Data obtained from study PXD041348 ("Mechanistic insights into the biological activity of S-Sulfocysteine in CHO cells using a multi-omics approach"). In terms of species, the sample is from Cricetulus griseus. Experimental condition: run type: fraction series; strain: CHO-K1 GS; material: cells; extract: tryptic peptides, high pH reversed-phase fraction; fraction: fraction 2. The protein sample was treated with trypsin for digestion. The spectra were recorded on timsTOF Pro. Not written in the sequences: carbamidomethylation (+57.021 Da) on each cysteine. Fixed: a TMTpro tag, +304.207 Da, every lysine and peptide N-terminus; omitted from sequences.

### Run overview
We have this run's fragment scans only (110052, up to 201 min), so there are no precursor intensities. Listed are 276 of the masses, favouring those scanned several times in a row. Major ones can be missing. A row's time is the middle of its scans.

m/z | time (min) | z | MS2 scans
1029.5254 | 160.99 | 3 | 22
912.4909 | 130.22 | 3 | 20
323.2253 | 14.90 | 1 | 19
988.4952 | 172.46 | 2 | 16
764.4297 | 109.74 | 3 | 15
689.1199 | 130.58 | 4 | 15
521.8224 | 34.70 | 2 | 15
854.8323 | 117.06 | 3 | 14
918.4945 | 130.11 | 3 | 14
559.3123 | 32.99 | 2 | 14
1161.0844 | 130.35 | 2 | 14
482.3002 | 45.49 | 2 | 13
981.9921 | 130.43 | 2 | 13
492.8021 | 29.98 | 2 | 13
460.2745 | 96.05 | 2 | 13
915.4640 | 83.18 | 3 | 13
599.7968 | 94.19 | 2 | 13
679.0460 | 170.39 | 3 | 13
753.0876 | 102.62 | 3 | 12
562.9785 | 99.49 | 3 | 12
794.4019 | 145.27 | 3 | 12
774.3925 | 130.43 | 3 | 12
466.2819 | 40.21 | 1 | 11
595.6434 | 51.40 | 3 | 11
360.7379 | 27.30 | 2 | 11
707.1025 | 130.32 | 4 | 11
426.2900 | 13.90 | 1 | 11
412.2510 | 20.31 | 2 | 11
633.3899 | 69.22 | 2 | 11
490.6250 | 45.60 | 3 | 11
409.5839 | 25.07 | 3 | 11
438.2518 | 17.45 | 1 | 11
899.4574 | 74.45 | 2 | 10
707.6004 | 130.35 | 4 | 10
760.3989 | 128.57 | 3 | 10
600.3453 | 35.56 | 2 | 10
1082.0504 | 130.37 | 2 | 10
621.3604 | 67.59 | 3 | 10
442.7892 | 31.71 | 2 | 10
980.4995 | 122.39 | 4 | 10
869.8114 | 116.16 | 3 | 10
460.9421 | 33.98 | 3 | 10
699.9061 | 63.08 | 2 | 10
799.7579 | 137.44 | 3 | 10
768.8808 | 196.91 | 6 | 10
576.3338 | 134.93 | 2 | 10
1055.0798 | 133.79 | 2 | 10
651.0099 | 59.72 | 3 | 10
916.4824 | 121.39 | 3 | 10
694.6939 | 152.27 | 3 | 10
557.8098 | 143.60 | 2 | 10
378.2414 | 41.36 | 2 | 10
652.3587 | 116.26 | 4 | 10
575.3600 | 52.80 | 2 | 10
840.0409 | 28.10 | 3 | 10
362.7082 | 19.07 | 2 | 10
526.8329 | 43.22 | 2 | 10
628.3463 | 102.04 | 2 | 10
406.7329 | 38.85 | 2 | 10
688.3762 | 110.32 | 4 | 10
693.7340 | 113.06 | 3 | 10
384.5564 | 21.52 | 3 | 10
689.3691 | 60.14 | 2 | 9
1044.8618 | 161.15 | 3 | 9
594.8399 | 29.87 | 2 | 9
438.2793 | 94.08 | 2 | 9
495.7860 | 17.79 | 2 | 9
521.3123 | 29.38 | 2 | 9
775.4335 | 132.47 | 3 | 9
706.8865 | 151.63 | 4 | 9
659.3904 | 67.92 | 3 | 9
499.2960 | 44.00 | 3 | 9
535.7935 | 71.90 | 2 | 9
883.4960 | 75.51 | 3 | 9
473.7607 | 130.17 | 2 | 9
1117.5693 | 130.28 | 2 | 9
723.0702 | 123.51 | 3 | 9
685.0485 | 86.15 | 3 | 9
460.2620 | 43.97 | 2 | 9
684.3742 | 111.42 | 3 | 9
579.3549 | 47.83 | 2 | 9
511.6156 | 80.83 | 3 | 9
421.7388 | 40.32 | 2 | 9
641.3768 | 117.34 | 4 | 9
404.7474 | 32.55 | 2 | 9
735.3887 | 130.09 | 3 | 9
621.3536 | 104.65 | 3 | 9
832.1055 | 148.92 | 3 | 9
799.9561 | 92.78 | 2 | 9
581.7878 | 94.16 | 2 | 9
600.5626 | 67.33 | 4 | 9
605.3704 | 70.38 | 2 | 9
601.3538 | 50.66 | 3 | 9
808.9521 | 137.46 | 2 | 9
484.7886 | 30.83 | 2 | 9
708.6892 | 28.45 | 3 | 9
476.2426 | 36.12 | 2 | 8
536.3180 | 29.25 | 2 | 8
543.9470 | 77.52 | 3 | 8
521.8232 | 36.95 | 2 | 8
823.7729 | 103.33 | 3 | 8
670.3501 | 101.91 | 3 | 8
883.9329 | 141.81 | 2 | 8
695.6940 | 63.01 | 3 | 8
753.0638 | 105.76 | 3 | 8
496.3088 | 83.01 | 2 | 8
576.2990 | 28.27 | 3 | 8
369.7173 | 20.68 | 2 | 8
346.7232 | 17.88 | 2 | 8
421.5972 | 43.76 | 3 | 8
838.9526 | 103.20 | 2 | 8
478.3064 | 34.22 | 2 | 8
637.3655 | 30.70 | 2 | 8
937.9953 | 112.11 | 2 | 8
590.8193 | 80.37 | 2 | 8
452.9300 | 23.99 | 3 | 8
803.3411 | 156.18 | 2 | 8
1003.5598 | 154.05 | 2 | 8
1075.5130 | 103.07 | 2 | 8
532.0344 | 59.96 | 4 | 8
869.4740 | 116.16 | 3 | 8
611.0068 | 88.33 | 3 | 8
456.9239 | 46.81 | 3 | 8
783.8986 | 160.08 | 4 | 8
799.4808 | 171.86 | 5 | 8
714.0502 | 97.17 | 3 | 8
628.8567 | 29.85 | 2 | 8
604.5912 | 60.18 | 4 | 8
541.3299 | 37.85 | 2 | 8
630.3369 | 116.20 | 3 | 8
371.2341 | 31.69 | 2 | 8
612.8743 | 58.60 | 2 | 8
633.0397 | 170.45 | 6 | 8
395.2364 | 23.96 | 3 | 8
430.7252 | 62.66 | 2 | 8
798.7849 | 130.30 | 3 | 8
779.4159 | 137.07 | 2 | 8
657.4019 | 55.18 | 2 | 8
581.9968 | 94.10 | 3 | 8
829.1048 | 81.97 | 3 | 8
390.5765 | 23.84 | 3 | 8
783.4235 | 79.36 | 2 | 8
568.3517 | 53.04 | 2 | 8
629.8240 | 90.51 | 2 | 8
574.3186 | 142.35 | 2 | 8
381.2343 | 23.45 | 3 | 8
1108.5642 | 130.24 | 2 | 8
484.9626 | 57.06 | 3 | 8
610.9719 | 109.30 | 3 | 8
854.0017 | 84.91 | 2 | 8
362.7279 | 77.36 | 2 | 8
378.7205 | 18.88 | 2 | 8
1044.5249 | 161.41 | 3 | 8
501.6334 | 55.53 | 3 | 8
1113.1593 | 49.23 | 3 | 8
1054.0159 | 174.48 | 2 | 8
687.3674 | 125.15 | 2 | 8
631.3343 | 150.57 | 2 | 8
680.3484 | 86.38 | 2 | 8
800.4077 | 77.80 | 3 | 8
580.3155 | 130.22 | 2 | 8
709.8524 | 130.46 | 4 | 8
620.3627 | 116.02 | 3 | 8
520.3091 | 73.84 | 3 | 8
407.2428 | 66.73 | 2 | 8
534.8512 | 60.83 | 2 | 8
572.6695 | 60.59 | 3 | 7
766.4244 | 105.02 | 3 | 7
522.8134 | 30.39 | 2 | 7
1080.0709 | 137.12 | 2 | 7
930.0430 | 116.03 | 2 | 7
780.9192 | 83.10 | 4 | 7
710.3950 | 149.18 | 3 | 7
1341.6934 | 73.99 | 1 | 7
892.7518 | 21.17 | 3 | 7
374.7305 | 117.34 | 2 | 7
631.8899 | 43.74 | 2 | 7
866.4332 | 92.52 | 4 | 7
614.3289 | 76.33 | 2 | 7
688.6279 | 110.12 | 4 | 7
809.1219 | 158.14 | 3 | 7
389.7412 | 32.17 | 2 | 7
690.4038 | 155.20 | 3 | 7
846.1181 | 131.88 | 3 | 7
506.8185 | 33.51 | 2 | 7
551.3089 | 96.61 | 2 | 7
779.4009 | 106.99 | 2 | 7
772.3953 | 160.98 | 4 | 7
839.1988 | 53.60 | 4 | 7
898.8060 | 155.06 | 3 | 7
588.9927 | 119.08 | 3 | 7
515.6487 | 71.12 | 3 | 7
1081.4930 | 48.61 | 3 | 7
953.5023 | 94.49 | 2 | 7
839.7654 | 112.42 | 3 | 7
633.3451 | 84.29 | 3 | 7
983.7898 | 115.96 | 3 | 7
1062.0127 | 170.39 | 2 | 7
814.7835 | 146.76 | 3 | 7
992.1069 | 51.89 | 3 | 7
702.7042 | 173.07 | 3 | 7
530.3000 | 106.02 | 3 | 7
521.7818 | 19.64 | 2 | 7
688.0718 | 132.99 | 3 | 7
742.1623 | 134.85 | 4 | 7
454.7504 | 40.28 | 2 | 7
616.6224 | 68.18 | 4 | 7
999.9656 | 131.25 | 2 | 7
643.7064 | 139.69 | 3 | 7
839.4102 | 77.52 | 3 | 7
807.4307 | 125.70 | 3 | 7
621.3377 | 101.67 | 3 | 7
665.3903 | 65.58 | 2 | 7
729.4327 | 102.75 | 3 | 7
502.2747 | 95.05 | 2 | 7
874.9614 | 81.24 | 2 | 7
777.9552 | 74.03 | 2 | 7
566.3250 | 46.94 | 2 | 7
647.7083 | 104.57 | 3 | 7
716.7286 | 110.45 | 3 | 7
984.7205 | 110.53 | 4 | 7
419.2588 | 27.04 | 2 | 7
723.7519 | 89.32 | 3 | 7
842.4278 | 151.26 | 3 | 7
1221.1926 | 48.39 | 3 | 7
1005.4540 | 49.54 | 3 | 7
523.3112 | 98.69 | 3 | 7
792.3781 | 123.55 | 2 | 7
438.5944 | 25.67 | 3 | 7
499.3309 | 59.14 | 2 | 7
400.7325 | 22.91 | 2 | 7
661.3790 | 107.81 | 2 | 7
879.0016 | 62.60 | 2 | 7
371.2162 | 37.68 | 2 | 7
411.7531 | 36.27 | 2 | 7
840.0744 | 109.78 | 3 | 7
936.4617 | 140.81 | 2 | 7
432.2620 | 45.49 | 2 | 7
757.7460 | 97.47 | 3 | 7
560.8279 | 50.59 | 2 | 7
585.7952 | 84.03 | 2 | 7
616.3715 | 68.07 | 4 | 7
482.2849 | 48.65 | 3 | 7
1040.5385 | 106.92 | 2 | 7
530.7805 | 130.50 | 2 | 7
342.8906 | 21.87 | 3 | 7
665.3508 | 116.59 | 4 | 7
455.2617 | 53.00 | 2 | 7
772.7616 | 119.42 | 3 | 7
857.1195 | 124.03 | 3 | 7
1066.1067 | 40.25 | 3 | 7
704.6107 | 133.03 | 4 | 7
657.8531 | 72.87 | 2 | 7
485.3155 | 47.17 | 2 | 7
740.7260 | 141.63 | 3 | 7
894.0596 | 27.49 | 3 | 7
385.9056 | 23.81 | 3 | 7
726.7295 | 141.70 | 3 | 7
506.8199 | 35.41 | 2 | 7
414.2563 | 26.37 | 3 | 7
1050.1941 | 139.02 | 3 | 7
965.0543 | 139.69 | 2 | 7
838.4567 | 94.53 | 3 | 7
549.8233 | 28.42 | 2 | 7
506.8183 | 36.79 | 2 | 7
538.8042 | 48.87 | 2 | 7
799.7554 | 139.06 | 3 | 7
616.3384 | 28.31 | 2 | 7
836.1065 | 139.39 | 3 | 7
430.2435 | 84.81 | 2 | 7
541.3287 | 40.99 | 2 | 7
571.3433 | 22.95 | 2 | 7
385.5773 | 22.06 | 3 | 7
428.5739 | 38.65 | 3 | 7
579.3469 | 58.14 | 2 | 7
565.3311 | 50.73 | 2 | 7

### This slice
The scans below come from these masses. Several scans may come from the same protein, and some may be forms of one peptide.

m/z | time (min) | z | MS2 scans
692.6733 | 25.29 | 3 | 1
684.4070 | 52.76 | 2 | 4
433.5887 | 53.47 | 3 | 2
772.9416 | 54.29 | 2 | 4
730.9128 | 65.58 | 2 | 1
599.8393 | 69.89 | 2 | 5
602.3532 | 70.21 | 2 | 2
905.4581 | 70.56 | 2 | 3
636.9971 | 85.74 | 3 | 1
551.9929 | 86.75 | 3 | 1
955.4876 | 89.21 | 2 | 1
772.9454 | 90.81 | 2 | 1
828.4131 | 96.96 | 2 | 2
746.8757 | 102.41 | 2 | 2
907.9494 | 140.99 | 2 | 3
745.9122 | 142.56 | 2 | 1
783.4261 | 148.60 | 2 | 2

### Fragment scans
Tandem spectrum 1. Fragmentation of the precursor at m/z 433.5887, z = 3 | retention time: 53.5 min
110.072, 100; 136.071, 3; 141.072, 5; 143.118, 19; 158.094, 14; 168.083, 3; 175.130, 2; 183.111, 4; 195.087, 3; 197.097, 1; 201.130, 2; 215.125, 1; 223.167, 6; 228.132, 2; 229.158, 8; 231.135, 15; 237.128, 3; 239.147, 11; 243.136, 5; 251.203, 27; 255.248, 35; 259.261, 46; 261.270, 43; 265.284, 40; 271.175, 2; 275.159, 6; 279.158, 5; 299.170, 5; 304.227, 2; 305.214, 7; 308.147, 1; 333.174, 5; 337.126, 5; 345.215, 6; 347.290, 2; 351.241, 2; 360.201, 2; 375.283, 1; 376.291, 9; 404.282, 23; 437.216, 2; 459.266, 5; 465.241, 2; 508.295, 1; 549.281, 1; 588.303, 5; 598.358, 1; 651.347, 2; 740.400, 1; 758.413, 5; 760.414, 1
Annotated peaks: y3 +QGR 360.201 | y4 +V 459.266 | y5 +E 588.303 | y7 +GL 758.413 | b1 +V 404.282 | b2++ +H 271.175 | b3 +G 598.358 | y1-NH3 158.094 | y7-H2O 740.400 | a1 376.291 | internal HGLE 437.216 | imm(H) 110.072 | whole tag 305.214
Candidate: VHGLEVQGR - firm
Source protein: Mitochondrial amidoxime reducing component 1 (Mtarc1, A0A3L7HJ04)

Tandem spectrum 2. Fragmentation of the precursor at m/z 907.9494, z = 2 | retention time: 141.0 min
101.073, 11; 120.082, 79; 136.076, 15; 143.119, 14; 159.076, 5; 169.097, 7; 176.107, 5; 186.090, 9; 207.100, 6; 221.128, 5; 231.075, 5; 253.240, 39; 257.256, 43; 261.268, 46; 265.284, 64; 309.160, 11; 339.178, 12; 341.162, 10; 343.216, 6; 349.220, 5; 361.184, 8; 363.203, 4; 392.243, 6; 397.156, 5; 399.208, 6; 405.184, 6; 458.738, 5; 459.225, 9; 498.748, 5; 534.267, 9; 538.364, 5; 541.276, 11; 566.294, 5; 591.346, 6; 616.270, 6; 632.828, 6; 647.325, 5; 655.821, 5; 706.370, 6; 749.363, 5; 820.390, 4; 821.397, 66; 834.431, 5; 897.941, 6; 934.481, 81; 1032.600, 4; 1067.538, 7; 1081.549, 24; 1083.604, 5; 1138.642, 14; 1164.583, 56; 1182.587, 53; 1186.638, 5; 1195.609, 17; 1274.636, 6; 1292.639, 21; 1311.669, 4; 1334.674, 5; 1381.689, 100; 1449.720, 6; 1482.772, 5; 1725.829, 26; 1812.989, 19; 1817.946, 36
Annotated peaks: b1 +S 392.243 | b3 +AQ 591.346 | b4 +D 706.370 | b5 +D 821.397 | b6 +I 934.481 | b7 +F 1081.549 | b8 +T 1182.587 | b10 +QA 1381.689 | b13 +VNM 1725.829 | y6-NH3 616.270 | b8-H2O 1164.583 | b9-H2O 1292.639 | imm(F) 120.082
Candidate: SAQDDIFTQAVNMA - firm
Source protein: Glutamyl-tRNA(Gln) amidotransferase subunit A, mitochondrial (Qrsl1, G3GXJ1)

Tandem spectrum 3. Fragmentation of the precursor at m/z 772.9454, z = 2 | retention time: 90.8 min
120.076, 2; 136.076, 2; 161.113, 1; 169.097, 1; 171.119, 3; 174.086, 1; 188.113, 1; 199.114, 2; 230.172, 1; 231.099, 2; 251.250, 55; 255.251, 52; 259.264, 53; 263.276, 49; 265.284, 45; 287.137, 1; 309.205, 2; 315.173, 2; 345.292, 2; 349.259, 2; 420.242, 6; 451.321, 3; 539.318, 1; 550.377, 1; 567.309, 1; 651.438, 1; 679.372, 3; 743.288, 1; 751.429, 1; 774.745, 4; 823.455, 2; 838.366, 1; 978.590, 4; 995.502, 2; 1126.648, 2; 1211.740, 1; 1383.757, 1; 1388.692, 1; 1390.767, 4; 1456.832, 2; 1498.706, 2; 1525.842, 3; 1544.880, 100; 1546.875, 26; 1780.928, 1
Annotated peaks: y1 +K 451.321 | y3 +TV 651.438 | y6 +PTE 978.590 | b1 +D 420.242 | b2 +F 567.309 | b6 995.502 | a2 539.318 | precursor 1544.880
Candidate: DFPTETVK - good
Source protein: Interferon-related developmental regulator 1 (Ifrd1, A0A8C2MY80)

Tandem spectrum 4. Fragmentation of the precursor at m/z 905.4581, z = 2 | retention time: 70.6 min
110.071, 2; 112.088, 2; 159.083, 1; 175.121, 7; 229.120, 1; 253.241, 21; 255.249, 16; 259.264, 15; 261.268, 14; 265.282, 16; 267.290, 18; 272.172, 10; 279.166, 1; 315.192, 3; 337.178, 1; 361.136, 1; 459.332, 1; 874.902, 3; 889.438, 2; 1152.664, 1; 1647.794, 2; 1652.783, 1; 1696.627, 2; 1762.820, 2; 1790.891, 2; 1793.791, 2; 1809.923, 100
Annotated peaks: y1 +R 175.121 | y2 +P 272.172 | imm(R-NH3) 112.088
Candidate: NMSGVSSSNGVVDPR - tentative
Source protein: UBC core domain-containing protein (Ube2v1, A0A8C2LR65), if the peptide is right

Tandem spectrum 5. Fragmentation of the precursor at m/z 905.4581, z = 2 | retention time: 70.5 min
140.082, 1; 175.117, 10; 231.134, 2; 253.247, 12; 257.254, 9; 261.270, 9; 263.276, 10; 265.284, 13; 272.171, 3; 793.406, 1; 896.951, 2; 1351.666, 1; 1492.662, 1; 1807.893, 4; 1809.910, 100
Annotated peaks: y1 +R 175.117 | y2 +P 272.171 | b5 793.406 | precursor-NH3++ 896.951 | precursor 1809.910
Candidate: NMSGVSSSNGVVDPR - tentative
Source protein: UBC core domain-containing protein (Ube2v1, A0A8C2LR65), if the peptide is right

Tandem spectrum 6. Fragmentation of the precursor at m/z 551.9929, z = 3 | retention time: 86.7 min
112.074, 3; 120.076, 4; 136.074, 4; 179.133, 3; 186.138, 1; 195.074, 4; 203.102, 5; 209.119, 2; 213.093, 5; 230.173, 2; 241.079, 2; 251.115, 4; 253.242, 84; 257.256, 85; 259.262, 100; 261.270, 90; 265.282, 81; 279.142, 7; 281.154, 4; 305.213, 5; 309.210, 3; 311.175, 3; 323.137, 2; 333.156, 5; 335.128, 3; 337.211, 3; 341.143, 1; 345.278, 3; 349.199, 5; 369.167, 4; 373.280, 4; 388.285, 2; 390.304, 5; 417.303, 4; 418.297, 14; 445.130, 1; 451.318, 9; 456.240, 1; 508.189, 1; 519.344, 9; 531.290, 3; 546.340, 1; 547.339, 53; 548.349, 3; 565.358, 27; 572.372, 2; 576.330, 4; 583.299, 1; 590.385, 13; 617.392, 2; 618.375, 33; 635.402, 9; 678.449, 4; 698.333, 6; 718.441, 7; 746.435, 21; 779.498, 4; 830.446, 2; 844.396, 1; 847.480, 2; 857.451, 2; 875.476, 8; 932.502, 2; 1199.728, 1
Annotated peaks: y1 +K 451.318 | y2 +N 565.358 | y3 +L 678.449 | y4 +T 779.498 | b1 +L 418.297 | b2 +E 547.339 | b3 +A 618.375 | b4 +Q 746.435 | b5 +E 875.476 | a1 390.304 | a2 519.344 | a3 590.385 | a4 718.441 | a5 847.480 | whole tag 305.213
Candidate: LEAQETLNK - firm
Source protein: Golgi integral membrane protein 4 (Golim4, G3HQ97)

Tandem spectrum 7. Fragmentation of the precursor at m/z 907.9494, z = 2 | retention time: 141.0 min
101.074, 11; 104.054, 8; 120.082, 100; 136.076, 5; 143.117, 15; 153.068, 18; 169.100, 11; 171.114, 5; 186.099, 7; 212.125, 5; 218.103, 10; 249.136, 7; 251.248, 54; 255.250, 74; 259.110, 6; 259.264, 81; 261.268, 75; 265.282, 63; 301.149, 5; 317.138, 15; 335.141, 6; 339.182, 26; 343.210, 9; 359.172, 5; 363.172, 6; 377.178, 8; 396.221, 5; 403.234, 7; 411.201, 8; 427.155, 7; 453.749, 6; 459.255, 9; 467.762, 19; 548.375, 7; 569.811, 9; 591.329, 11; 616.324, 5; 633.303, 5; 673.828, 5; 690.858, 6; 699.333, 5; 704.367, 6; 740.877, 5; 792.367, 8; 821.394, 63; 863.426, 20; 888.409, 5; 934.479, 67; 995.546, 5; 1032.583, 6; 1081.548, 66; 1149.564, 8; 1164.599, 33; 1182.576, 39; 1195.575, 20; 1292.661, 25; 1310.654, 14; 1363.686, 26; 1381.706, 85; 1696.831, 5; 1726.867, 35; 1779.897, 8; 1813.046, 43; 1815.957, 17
Same precursor as scan 2 and at about the same time. Recurring here: scan 2's b5, b6, b7 and b10.
Annotated peaks: y3 +NMA 335.141 | y6 +QAV 633.303 | b5 821.394 | b6 +I 934.479 | b7 +F 1081.548 | b9 +TQ 1310.654 | b10 +A 1381.706 | b10-H2O 1363.686 | internal TQA 301.149 | imm(M) 104.054 | imm(F) 120.082
Candidate: SAQDDIFTQAVNMA - firm
Source protein: Glutamyl-tRNA(Gln) amidotransferase subunit A, mitochondrial (Qrsl1, G3GXJ1)

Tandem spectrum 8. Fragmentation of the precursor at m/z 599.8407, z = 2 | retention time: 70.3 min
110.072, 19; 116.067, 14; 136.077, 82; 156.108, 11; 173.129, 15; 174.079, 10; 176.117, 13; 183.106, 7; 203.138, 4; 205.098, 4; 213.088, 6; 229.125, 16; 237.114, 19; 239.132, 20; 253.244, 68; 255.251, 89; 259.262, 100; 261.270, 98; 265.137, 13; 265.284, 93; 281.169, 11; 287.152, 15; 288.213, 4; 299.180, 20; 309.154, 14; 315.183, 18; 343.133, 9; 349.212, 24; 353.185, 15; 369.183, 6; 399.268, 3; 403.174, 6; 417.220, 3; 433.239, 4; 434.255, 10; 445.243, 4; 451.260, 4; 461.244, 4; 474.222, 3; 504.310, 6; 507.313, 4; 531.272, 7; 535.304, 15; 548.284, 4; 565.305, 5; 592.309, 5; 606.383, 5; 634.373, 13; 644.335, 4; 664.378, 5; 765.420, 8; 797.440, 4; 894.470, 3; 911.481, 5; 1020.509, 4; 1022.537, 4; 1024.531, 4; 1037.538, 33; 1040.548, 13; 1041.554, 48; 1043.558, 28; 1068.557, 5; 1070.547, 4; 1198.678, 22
Annotated peaks: y4 565.305 | y5 +V 664.378 | y6 +T 765.420 | b1 +E 434.255 | b2 +T 535.304 | b3 +V 634.373 | b4 +Y 797.440 | b5 +N 911.481 | y4-NH3 548.284 | b5-NH3 894.470 | a2 507.313 | a3 606.383 | precursor 1198.678 | imm(Y) 136.077
Candidate: ETVYNLR - good
Source protein: Golgi integral membrane protein 4 (Golim4, G3HQ97)

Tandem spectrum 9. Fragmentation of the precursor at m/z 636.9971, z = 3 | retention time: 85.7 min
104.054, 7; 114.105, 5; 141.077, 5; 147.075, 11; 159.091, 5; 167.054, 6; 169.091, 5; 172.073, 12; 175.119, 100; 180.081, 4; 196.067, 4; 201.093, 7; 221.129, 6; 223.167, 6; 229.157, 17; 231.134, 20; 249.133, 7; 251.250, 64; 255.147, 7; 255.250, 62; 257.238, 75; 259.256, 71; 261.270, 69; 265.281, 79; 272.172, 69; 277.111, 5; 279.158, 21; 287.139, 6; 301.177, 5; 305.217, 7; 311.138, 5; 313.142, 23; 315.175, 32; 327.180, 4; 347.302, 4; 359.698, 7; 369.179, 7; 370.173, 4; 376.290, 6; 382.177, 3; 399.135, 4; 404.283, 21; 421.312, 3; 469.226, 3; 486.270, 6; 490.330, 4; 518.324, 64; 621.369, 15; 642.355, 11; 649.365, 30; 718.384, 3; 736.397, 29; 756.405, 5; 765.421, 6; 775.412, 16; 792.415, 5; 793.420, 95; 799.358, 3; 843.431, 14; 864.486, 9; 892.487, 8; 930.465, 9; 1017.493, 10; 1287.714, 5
Annotated peaks: y1 +R 175.119 | y2 +P 272.172 | y4 +VD 486.270 | y6 +GV 642.355 | y7 +N 756.405 | y8 +S 843.431 | y9 +S 930.465 | y10 +S 1017.493 | b1 +V 404.283 | b2 +N 518.324 | b3 +M 649.365 | b4 +S 736.397 | b5 +G 793.420 | b6 +V 892.487 | y2-NH3 255.147 | y3-NH3 370.173 | b4-H2O 718.384 | b5-H2O 775.412 | a1 376.290 | a2 490.330 | a3 621.369 | a5 765.421 | internal NG 172.073 | imm(M) 104.054 | whole tag 305.217
Candidate: VNMSGVSSSNGVVDPR - firm
Source protein: UBC core domain-containing protein (Ube2v1, A0A8C2LR65)

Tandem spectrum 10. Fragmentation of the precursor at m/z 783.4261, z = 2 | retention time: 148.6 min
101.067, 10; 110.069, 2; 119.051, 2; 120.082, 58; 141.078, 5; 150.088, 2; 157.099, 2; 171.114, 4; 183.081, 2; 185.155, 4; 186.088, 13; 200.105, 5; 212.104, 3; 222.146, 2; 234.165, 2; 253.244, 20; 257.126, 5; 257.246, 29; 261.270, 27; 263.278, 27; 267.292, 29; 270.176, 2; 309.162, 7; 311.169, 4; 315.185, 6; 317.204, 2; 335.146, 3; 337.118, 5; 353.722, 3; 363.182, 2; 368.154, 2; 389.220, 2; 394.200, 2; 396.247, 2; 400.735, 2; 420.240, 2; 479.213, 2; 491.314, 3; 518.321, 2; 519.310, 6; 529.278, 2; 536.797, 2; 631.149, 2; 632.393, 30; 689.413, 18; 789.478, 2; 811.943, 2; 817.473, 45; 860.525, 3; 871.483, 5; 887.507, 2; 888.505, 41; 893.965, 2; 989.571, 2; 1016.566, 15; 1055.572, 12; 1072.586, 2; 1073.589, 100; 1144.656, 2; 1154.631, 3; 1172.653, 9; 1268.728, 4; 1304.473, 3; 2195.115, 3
Annotated peaks: y3 +LFD 394.200 | b1 +D 420.240 | b2 +V 519.310 | b3 +L 632.393 | b4 +G 689.413 | b5 +Q 817.473 | b6 +A 888.505 | b7 +Q 1016.566 | b8 +G 1073.589 | b9 +V 1172.653 | b6-NH3 871.483 | b8-H2O 1055.572 | a2 491.314 | a5 789.478 | a9 1144.656 | internal LG 171.114 | internal GQ 186.088 | internal GQA 257.126 | imm(F) 120.082
Candidate: DVLGQAQGVLFD - firm
Source protein: Chronophin (Pdxp, A0A3L7I513)

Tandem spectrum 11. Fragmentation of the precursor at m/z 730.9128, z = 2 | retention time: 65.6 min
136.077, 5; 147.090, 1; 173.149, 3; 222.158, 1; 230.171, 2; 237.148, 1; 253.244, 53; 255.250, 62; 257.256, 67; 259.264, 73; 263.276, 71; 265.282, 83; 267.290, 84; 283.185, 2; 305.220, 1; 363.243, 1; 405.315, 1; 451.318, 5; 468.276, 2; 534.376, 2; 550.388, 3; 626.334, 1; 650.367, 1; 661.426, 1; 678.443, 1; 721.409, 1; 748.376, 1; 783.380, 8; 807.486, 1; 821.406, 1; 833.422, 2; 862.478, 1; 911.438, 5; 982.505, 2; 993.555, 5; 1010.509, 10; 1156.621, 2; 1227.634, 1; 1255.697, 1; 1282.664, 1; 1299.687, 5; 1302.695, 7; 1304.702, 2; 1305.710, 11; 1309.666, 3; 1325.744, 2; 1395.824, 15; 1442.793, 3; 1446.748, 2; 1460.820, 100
Annotated peaks: y1 +K 451.318 | y2 +V 550.388 | y3 +Q 678.443 | y4 +E 807.486 | y6 +GE 993.555 | b1 +Y 468.276 | b4 +GEE 783.380 | b5 +Q 911.438 | b6 +V 1010.509 | precursor 1460.820 | imm(Y) 136.077
Candidate: YGEEQVK - good
Source protein: F-BAR domain only protein 2 (Fcho2, A0A8C2M2G0)

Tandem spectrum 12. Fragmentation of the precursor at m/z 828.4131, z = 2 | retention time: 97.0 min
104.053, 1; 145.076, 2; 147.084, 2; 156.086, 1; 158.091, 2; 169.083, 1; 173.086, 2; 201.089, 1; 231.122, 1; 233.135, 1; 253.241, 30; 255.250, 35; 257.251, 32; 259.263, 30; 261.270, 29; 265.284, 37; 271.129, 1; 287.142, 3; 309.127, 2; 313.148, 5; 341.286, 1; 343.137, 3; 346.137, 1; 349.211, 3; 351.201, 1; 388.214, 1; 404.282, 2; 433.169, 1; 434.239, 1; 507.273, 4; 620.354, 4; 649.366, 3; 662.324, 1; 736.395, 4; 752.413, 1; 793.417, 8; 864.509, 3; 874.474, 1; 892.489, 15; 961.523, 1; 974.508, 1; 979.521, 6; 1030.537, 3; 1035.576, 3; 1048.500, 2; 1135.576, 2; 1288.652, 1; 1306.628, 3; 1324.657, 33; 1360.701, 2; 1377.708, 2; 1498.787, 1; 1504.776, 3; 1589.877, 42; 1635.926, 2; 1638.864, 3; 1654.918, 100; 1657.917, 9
Compared with scan 9, this peptide measures about 253.16 Da lighter. Shared peaks include scan 9's b1, b3, b4, b5 and b6.
Annotated peaks: b1 +V 404.282 | b3 +NM 649.366 | b4 +S 736.395 | b5 +G 793.417 | b6 +V 892.489 | b7 +S 979.521 | b11 1324.657 | b6-H2O 874.474 | b9-H2O 1135.576 | b11-H2O 1306.628 | b13-H2O 1504.776 | imm(M) 104.053
Candidate: VNMSGVSSSNGVVD - firm
Source protein: UBC core domain-containing protein (Ube2v1, A0A8C2LR65)

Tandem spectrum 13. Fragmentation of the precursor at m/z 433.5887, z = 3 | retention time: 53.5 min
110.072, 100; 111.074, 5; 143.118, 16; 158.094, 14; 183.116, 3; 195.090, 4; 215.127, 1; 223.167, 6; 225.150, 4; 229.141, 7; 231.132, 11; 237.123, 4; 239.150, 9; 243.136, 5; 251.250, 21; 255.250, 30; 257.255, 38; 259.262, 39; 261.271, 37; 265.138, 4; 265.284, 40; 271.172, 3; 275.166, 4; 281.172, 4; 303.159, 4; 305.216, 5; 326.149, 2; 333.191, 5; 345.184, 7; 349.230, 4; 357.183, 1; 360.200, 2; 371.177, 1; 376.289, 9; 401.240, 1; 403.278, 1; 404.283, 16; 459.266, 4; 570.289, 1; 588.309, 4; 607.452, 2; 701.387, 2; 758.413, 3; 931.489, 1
The same precursor as scan 1 and at about the same time. Shared peaks include that scan's b1, b2++, y3, y4, y5 and y7.
Annotated peaks: y3 +QGR 360.200 | y4 +V 459.266 | y5 +E 588.309 | y6 +L 701.387 | y7 +G 758.413 | b1 +V 404.283 | b2++ +H 271.172 | y1-NH3 158.094 | y5-H2O 570.289 | a1 376.289 | imm(H) 110.072 | whole tag 305.216 | imm(H) isotope 111.074
Candidate: VHGLEVQGR - firm
Source protein: Mitochondrial amidoxime reducing component 1 (Mtarc1, A0A3L7HJ04)

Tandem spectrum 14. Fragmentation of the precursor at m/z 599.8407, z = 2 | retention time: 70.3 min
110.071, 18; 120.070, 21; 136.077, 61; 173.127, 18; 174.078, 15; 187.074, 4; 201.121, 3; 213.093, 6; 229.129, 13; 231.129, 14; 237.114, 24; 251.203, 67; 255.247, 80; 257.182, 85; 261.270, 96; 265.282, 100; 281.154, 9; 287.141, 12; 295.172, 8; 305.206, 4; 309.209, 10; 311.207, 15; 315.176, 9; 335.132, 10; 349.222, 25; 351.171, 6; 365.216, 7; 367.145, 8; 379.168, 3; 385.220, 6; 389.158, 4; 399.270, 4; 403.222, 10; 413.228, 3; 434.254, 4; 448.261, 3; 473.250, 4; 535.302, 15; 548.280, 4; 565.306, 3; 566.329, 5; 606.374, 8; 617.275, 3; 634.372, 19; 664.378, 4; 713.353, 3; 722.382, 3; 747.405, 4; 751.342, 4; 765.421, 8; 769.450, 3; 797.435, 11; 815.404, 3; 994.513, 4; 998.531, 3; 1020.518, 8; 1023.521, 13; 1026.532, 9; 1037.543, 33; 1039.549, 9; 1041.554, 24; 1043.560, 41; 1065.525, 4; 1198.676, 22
The same precursor as scan 8 and at about the same time. Shared peaks include that scan's b1, b2, b3, b4, y4, y5 and y6.
Annotated peaks: y4 565.306 | y5 +V 664.378 | y6 +T 765.421 | b1 +E 434.254 | b2 +T 535.302 | b3 +V 634.372 | b4 +Y 797.435 | y3-NH3 385.220 | y4-NH3 548.280 | y6-H2O 747.405 | a3 606.374 | precursor 1198.676 | imm(Y) 136.077
Candidate: ETVYNLR - good
Source protein: Golgi integral membrane protein 4 (Golim4, G3HQ97)

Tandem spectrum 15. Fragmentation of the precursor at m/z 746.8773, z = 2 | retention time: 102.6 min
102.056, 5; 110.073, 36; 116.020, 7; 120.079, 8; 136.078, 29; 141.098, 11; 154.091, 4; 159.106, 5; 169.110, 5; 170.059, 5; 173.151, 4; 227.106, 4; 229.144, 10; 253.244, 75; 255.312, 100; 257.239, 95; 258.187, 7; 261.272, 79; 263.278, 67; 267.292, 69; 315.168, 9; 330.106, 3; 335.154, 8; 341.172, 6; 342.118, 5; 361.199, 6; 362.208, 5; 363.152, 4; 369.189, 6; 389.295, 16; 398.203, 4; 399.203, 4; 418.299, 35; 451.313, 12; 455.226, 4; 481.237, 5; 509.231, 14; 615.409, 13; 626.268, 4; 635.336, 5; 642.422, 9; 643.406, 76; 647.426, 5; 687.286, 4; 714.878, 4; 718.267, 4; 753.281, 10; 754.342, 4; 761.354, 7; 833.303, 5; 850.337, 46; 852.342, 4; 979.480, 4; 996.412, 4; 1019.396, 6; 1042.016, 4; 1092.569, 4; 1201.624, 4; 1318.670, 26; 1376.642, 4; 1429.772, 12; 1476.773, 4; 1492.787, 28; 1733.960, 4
Annotated peaks: nothing assigned
Candidate: no peptide assigned

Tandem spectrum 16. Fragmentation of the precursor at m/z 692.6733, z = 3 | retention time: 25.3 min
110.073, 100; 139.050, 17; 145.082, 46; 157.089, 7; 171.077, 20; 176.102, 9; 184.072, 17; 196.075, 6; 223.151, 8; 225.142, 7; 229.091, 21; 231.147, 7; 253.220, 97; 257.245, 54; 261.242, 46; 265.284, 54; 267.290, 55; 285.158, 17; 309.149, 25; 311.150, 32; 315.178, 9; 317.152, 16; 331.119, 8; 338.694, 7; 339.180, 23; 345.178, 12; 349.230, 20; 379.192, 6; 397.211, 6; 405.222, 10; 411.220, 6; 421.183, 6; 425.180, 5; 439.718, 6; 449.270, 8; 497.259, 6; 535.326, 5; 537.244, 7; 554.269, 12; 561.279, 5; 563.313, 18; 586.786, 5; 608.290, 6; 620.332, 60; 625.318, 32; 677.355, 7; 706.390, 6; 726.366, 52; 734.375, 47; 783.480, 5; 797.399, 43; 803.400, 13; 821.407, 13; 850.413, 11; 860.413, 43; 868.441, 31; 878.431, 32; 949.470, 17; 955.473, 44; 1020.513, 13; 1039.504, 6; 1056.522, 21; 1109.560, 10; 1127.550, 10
Annotated peaks: y4 497.259 | y6 +AG 625.318 | y7 +T 726.366 | y8 +A 797.399 | y9 +A 868.441 | y10 +S 955.473 | y11 +T 1056.522 | y12 +A 1127.550 | b2 +SG 449.270 | b4 +GG 563.313 | b5 +G 620.332 | b6 +G 677.355 | b7 +G 734.375 | b8 +S 821.407 | b9 +G 878.431 | b10 +A 949.470 | b11 +A 1020.513 | y6-NH3 608.290 | y11-NH3 1039.504 | b8-H2O 803.400 | b9-H2O 860.413 | imm(H) 110.073
Candidate: SGGGGGGSGAATSAATAGGQHR - firm
Source protein: Interferon-related developmental regulator 1 (Ifrd1, A0A8C2MY80)

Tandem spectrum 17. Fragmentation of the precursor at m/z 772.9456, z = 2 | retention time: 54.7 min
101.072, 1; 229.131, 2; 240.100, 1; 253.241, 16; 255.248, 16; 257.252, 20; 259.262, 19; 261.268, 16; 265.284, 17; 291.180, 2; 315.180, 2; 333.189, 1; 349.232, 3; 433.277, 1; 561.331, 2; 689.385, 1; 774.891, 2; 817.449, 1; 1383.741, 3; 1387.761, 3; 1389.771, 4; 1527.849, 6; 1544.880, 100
Annotated peaks: b1 +Q 433.277 | b2 +Q 561.331 | b3 +Q 689.385 | b4 +Q 817.449 | y2-NH3 229.131 | precursor 1544.880 | imm(Q) 101.072
Candidate: QQQQQQLLAR - good
Source protein: Golgi integral membrane protein 4 (Golim4, G3HQ97)

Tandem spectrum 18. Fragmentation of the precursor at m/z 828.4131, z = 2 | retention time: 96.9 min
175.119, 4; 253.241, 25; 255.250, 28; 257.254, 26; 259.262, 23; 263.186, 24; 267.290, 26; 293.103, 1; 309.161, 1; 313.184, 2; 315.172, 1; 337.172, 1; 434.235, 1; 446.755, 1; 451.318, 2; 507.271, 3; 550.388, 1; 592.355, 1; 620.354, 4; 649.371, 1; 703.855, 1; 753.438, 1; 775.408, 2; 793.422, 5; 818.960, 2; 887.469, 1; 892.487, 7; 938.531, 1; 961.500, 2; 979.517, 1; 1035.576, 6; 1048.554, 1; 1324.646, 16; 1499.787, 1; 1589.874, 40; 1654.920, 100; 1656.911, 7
Same precursor as scan 12 and at about the same time. Shared peaks include that scan's b3, b5, b6, b7 and b11.
Annotated peaks: b3 +VNM 649.371 | b5 +SG 793.422 | b6 +V 892.487 | b7 +S 979.517 | b11 1324.646 | b5-H2O 775.408 | b7-H2O 961.500
Candidate: VNMSGVSSSNGVVD - good
Source protein: UBC core domain-containing protein (Ube2v1, A0A8C2LR65)

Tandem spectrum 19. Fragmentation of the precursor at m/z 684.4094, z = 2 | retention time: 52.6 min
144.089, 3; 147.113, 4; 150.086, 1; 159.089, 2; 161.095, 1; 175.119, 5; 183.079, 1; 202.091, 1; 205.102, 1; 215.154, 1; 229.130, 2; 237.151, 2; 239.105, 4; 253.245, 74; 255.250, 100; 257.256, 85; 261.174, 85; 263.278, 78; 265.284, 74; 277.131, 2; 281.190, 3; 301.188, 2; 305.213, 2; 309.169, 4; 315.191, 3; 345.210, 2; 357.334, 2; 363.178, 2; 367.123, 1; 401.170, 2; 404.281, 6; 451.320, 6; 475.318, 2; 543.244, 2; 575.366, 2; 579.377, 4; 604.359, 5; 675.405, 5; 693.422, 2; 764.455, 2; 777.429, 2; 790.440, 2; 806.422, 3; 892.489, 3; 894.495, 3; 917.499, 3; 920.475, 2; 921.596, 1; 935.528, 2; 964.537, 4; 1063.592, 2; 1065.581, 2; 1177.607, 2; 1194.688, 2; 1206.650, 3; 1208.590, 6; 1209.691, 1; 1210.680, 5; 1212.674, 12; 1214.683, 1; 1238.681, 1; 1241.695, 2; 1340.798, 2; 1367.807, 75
Annotated peaks: y1 +K 451.320 | y2 +Q 579.377 | y3 +N 693.422 | y4 +A 764.455 | y6 +AE 964.537 | b1 +V 404.281 | b2 +A 475.318 | b3 +E 604.359 | b4 +A 675.405 | b6 +NQ 917.499 | precursor 1367.807 | whole tag 305.213
Candidate: VAEANQK - good
Source protein: U4/U6 small nuclear ribonucleoprotein Prp31 (Prpf31, A0A8C2LMM4)

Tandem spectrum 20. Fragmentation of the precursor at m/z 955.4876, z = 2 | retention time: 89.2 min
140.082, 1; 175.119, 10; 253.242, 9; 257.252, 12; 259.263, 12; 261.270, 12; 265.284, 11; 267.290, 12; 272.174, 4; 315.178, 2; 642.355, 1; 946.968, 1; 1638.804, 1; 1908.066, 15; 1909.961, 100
Annotated peaks: y1 +R 175.119 | y2 +P 272.174 | y6 642.355 | b14 1638.804 | precursor-NH3++ 946.968 | precursor 1909.961
Candidate: VNMSGVSSSN[+0.9840]GVVDPR - tentative
Source protein: UBC core domain-containing protein (Ube2v1, A0A8C2LR65), if the peptide is right

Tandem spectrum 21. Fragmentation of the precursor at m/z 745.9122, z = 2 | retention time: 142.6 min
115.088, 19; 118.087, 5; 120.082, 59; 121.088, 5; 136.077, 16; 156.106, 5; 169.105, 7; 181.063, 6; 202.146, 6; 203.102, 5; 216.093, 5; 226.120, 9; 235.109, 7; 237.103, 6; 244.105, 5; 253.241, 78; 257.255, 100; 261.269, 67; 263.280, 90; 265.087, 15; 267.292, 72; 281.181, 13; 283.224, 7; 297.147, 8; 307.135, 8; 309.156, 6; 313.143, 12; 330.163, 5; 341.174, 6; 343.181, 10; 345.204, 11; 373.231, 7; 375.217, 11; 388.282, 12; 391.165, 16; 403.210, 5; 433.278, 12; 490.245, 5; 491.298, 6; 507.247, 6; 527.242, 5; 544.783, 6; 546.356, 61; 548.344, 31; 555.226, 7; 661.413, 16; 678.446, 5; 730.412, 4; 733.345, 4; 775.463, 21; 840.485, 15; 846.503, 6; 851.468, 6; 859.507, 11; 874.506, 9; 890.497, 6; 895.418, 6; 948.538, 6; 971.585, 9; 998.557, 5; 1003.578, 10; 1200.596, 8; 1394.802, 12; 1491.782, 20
Annotated peaks: nothing assigned
Candidate: not identified

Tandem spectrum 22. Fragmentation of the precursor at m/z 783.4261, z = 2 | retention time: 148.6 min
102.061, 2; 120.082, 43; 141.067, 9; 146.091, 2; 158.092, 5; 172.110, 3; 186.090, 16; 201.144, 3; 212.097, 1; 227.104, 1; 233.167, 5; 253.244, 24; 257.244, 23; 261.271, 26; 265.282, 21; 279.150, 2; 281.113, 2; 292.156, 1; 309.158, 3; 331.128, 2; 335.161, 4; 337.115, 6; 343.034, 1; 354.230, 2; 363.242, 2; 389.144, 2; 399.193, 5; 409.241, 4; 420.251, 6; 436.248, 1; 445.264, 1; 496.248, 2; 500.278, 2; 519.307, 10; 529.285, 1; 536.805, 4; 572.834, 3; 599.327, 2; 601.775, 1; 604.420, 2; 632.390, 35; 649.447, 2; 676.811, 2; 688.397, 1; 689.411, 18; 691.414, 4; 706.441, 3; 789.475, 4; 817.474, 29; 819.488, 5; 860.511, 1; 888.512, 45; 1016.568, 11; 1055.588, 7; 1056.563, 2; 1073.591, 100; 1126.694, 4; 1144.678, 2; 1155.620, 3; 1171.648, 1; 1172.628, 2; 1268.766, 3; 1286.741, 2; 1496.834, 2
The same precursor as scan 10 and at about the same time. Recurring here: that scan's b2, b3, b4, b5, b6, b7 and b8.
Annotated peaks: y2 +FD 281.113 | b2 +DV 519.307 | b3 +L 632.390 | b4 +G 689.411 | b5 +Q 817.474 | b6 +A 888.512 | b7 +Q 1016.568 | b8 +G 1073.591 | b8-H2O 1055.588 | b8-NH3 1056.563 | b9-NH3 1155.620 | a5 789.475 | a6 860.511 | imm(F) 120.082
Candidate: DVLGQAQGVLFD - firm
Source protein: Chronophin (Pdxp, A0A3L7I513)

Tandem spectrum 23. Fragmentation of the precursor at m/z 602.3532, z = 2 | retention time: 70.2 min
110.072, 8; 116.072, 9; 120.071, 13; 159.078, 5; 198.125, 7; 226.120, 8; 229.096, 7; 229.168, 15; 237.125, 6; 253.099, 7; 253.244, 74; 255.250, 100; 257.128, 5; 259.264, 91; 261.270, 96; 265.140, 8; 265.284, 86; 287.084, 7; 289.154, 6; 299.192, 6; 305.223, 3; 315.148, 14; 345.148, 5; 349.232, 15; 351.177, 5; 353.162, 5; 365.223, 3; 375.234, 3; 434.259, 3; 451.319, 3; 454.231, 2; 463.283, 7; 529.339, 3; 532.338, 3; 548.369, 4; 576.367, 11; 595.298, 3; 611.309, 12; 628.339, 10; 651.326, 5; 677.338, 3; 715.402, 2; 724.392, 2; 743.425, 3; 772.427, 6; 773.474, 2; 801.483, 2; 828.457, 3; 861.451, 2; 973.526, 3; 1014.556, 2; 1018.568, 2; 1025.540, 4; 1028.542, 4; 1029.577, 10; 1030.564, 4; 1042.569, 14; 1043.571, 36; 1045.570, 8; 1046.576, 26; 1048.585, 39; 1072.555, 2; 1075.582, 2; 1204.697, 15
Annotated peaks: nothing assigned
Candidate: no confident match

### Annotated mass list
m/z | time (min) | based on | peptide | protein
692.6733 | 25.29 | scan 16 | SGGGGGGSGAATSAATAGGQHR | Ifrd1
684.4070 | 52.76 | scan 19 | VAEANQK | Prpf31
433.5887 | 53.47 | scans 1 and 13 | VHGLEVQGR | Mtarc1
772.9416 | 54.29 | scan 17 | QQQQQQLLAR | Golim4
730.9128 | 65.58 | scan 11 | YGEEQVK | Fcho2
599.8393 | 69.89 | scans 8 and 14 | ETVYNLR | Golim4
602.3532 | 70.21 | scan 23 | unknown | -
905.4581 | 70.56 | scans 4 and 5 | NMSGVSSSNGVVDPR (uncertain) | Ube2v1, if the peptide is right
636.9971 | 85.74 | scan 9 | VNMSGVSSSNGVVDPR | Ube2v1
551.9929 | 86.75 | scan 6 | LEAQETLNK | Golim4
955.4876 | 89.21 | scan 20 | VNMSGVSSSN[+0.9840]GVVDPR (only a guess) | Ube2v1, if the peptide is right
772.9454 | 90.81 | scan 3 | DFPTETVK | Ifrd1
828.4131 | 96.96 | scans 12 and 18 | VNMSGVSSSNGVVD | Ube2v1
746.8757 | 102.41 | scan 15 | unknown | -
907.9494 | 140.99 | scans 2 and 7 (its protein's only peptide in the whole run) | SAQDDIFTQAVNMA | Qrsl1 (rests on one peptide)
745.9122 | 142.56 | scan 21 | unknown | -
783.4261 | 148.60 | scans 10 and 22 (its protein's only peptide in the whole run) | DVLGQAQGVLFD | Pdxp (rests on one peptide)

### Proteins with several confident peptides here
- Scans 3 and 16: 2 peptides of Interferon-related developmental regulator 1 (Ifrd1, A0A8C2MY80). These scans cover residues 13-34 and 348-355 of its 449 residues.
- Scans 6, 8, 14 and 17: 3 peptides of Golgi integral membrane protein 4 (Golim4, G3HQ97). These scans cover residues 94-102, 173-179 and 441-450 of its 687 residues.
- Scans 9, 12 and 18: 2 peptides of UBC core domain-containing protein (Ube2v1, A0A8C2LR65). These scans cover residues 108-123 of its 167 residues. Scans 4, 5 and 20 may belong here too.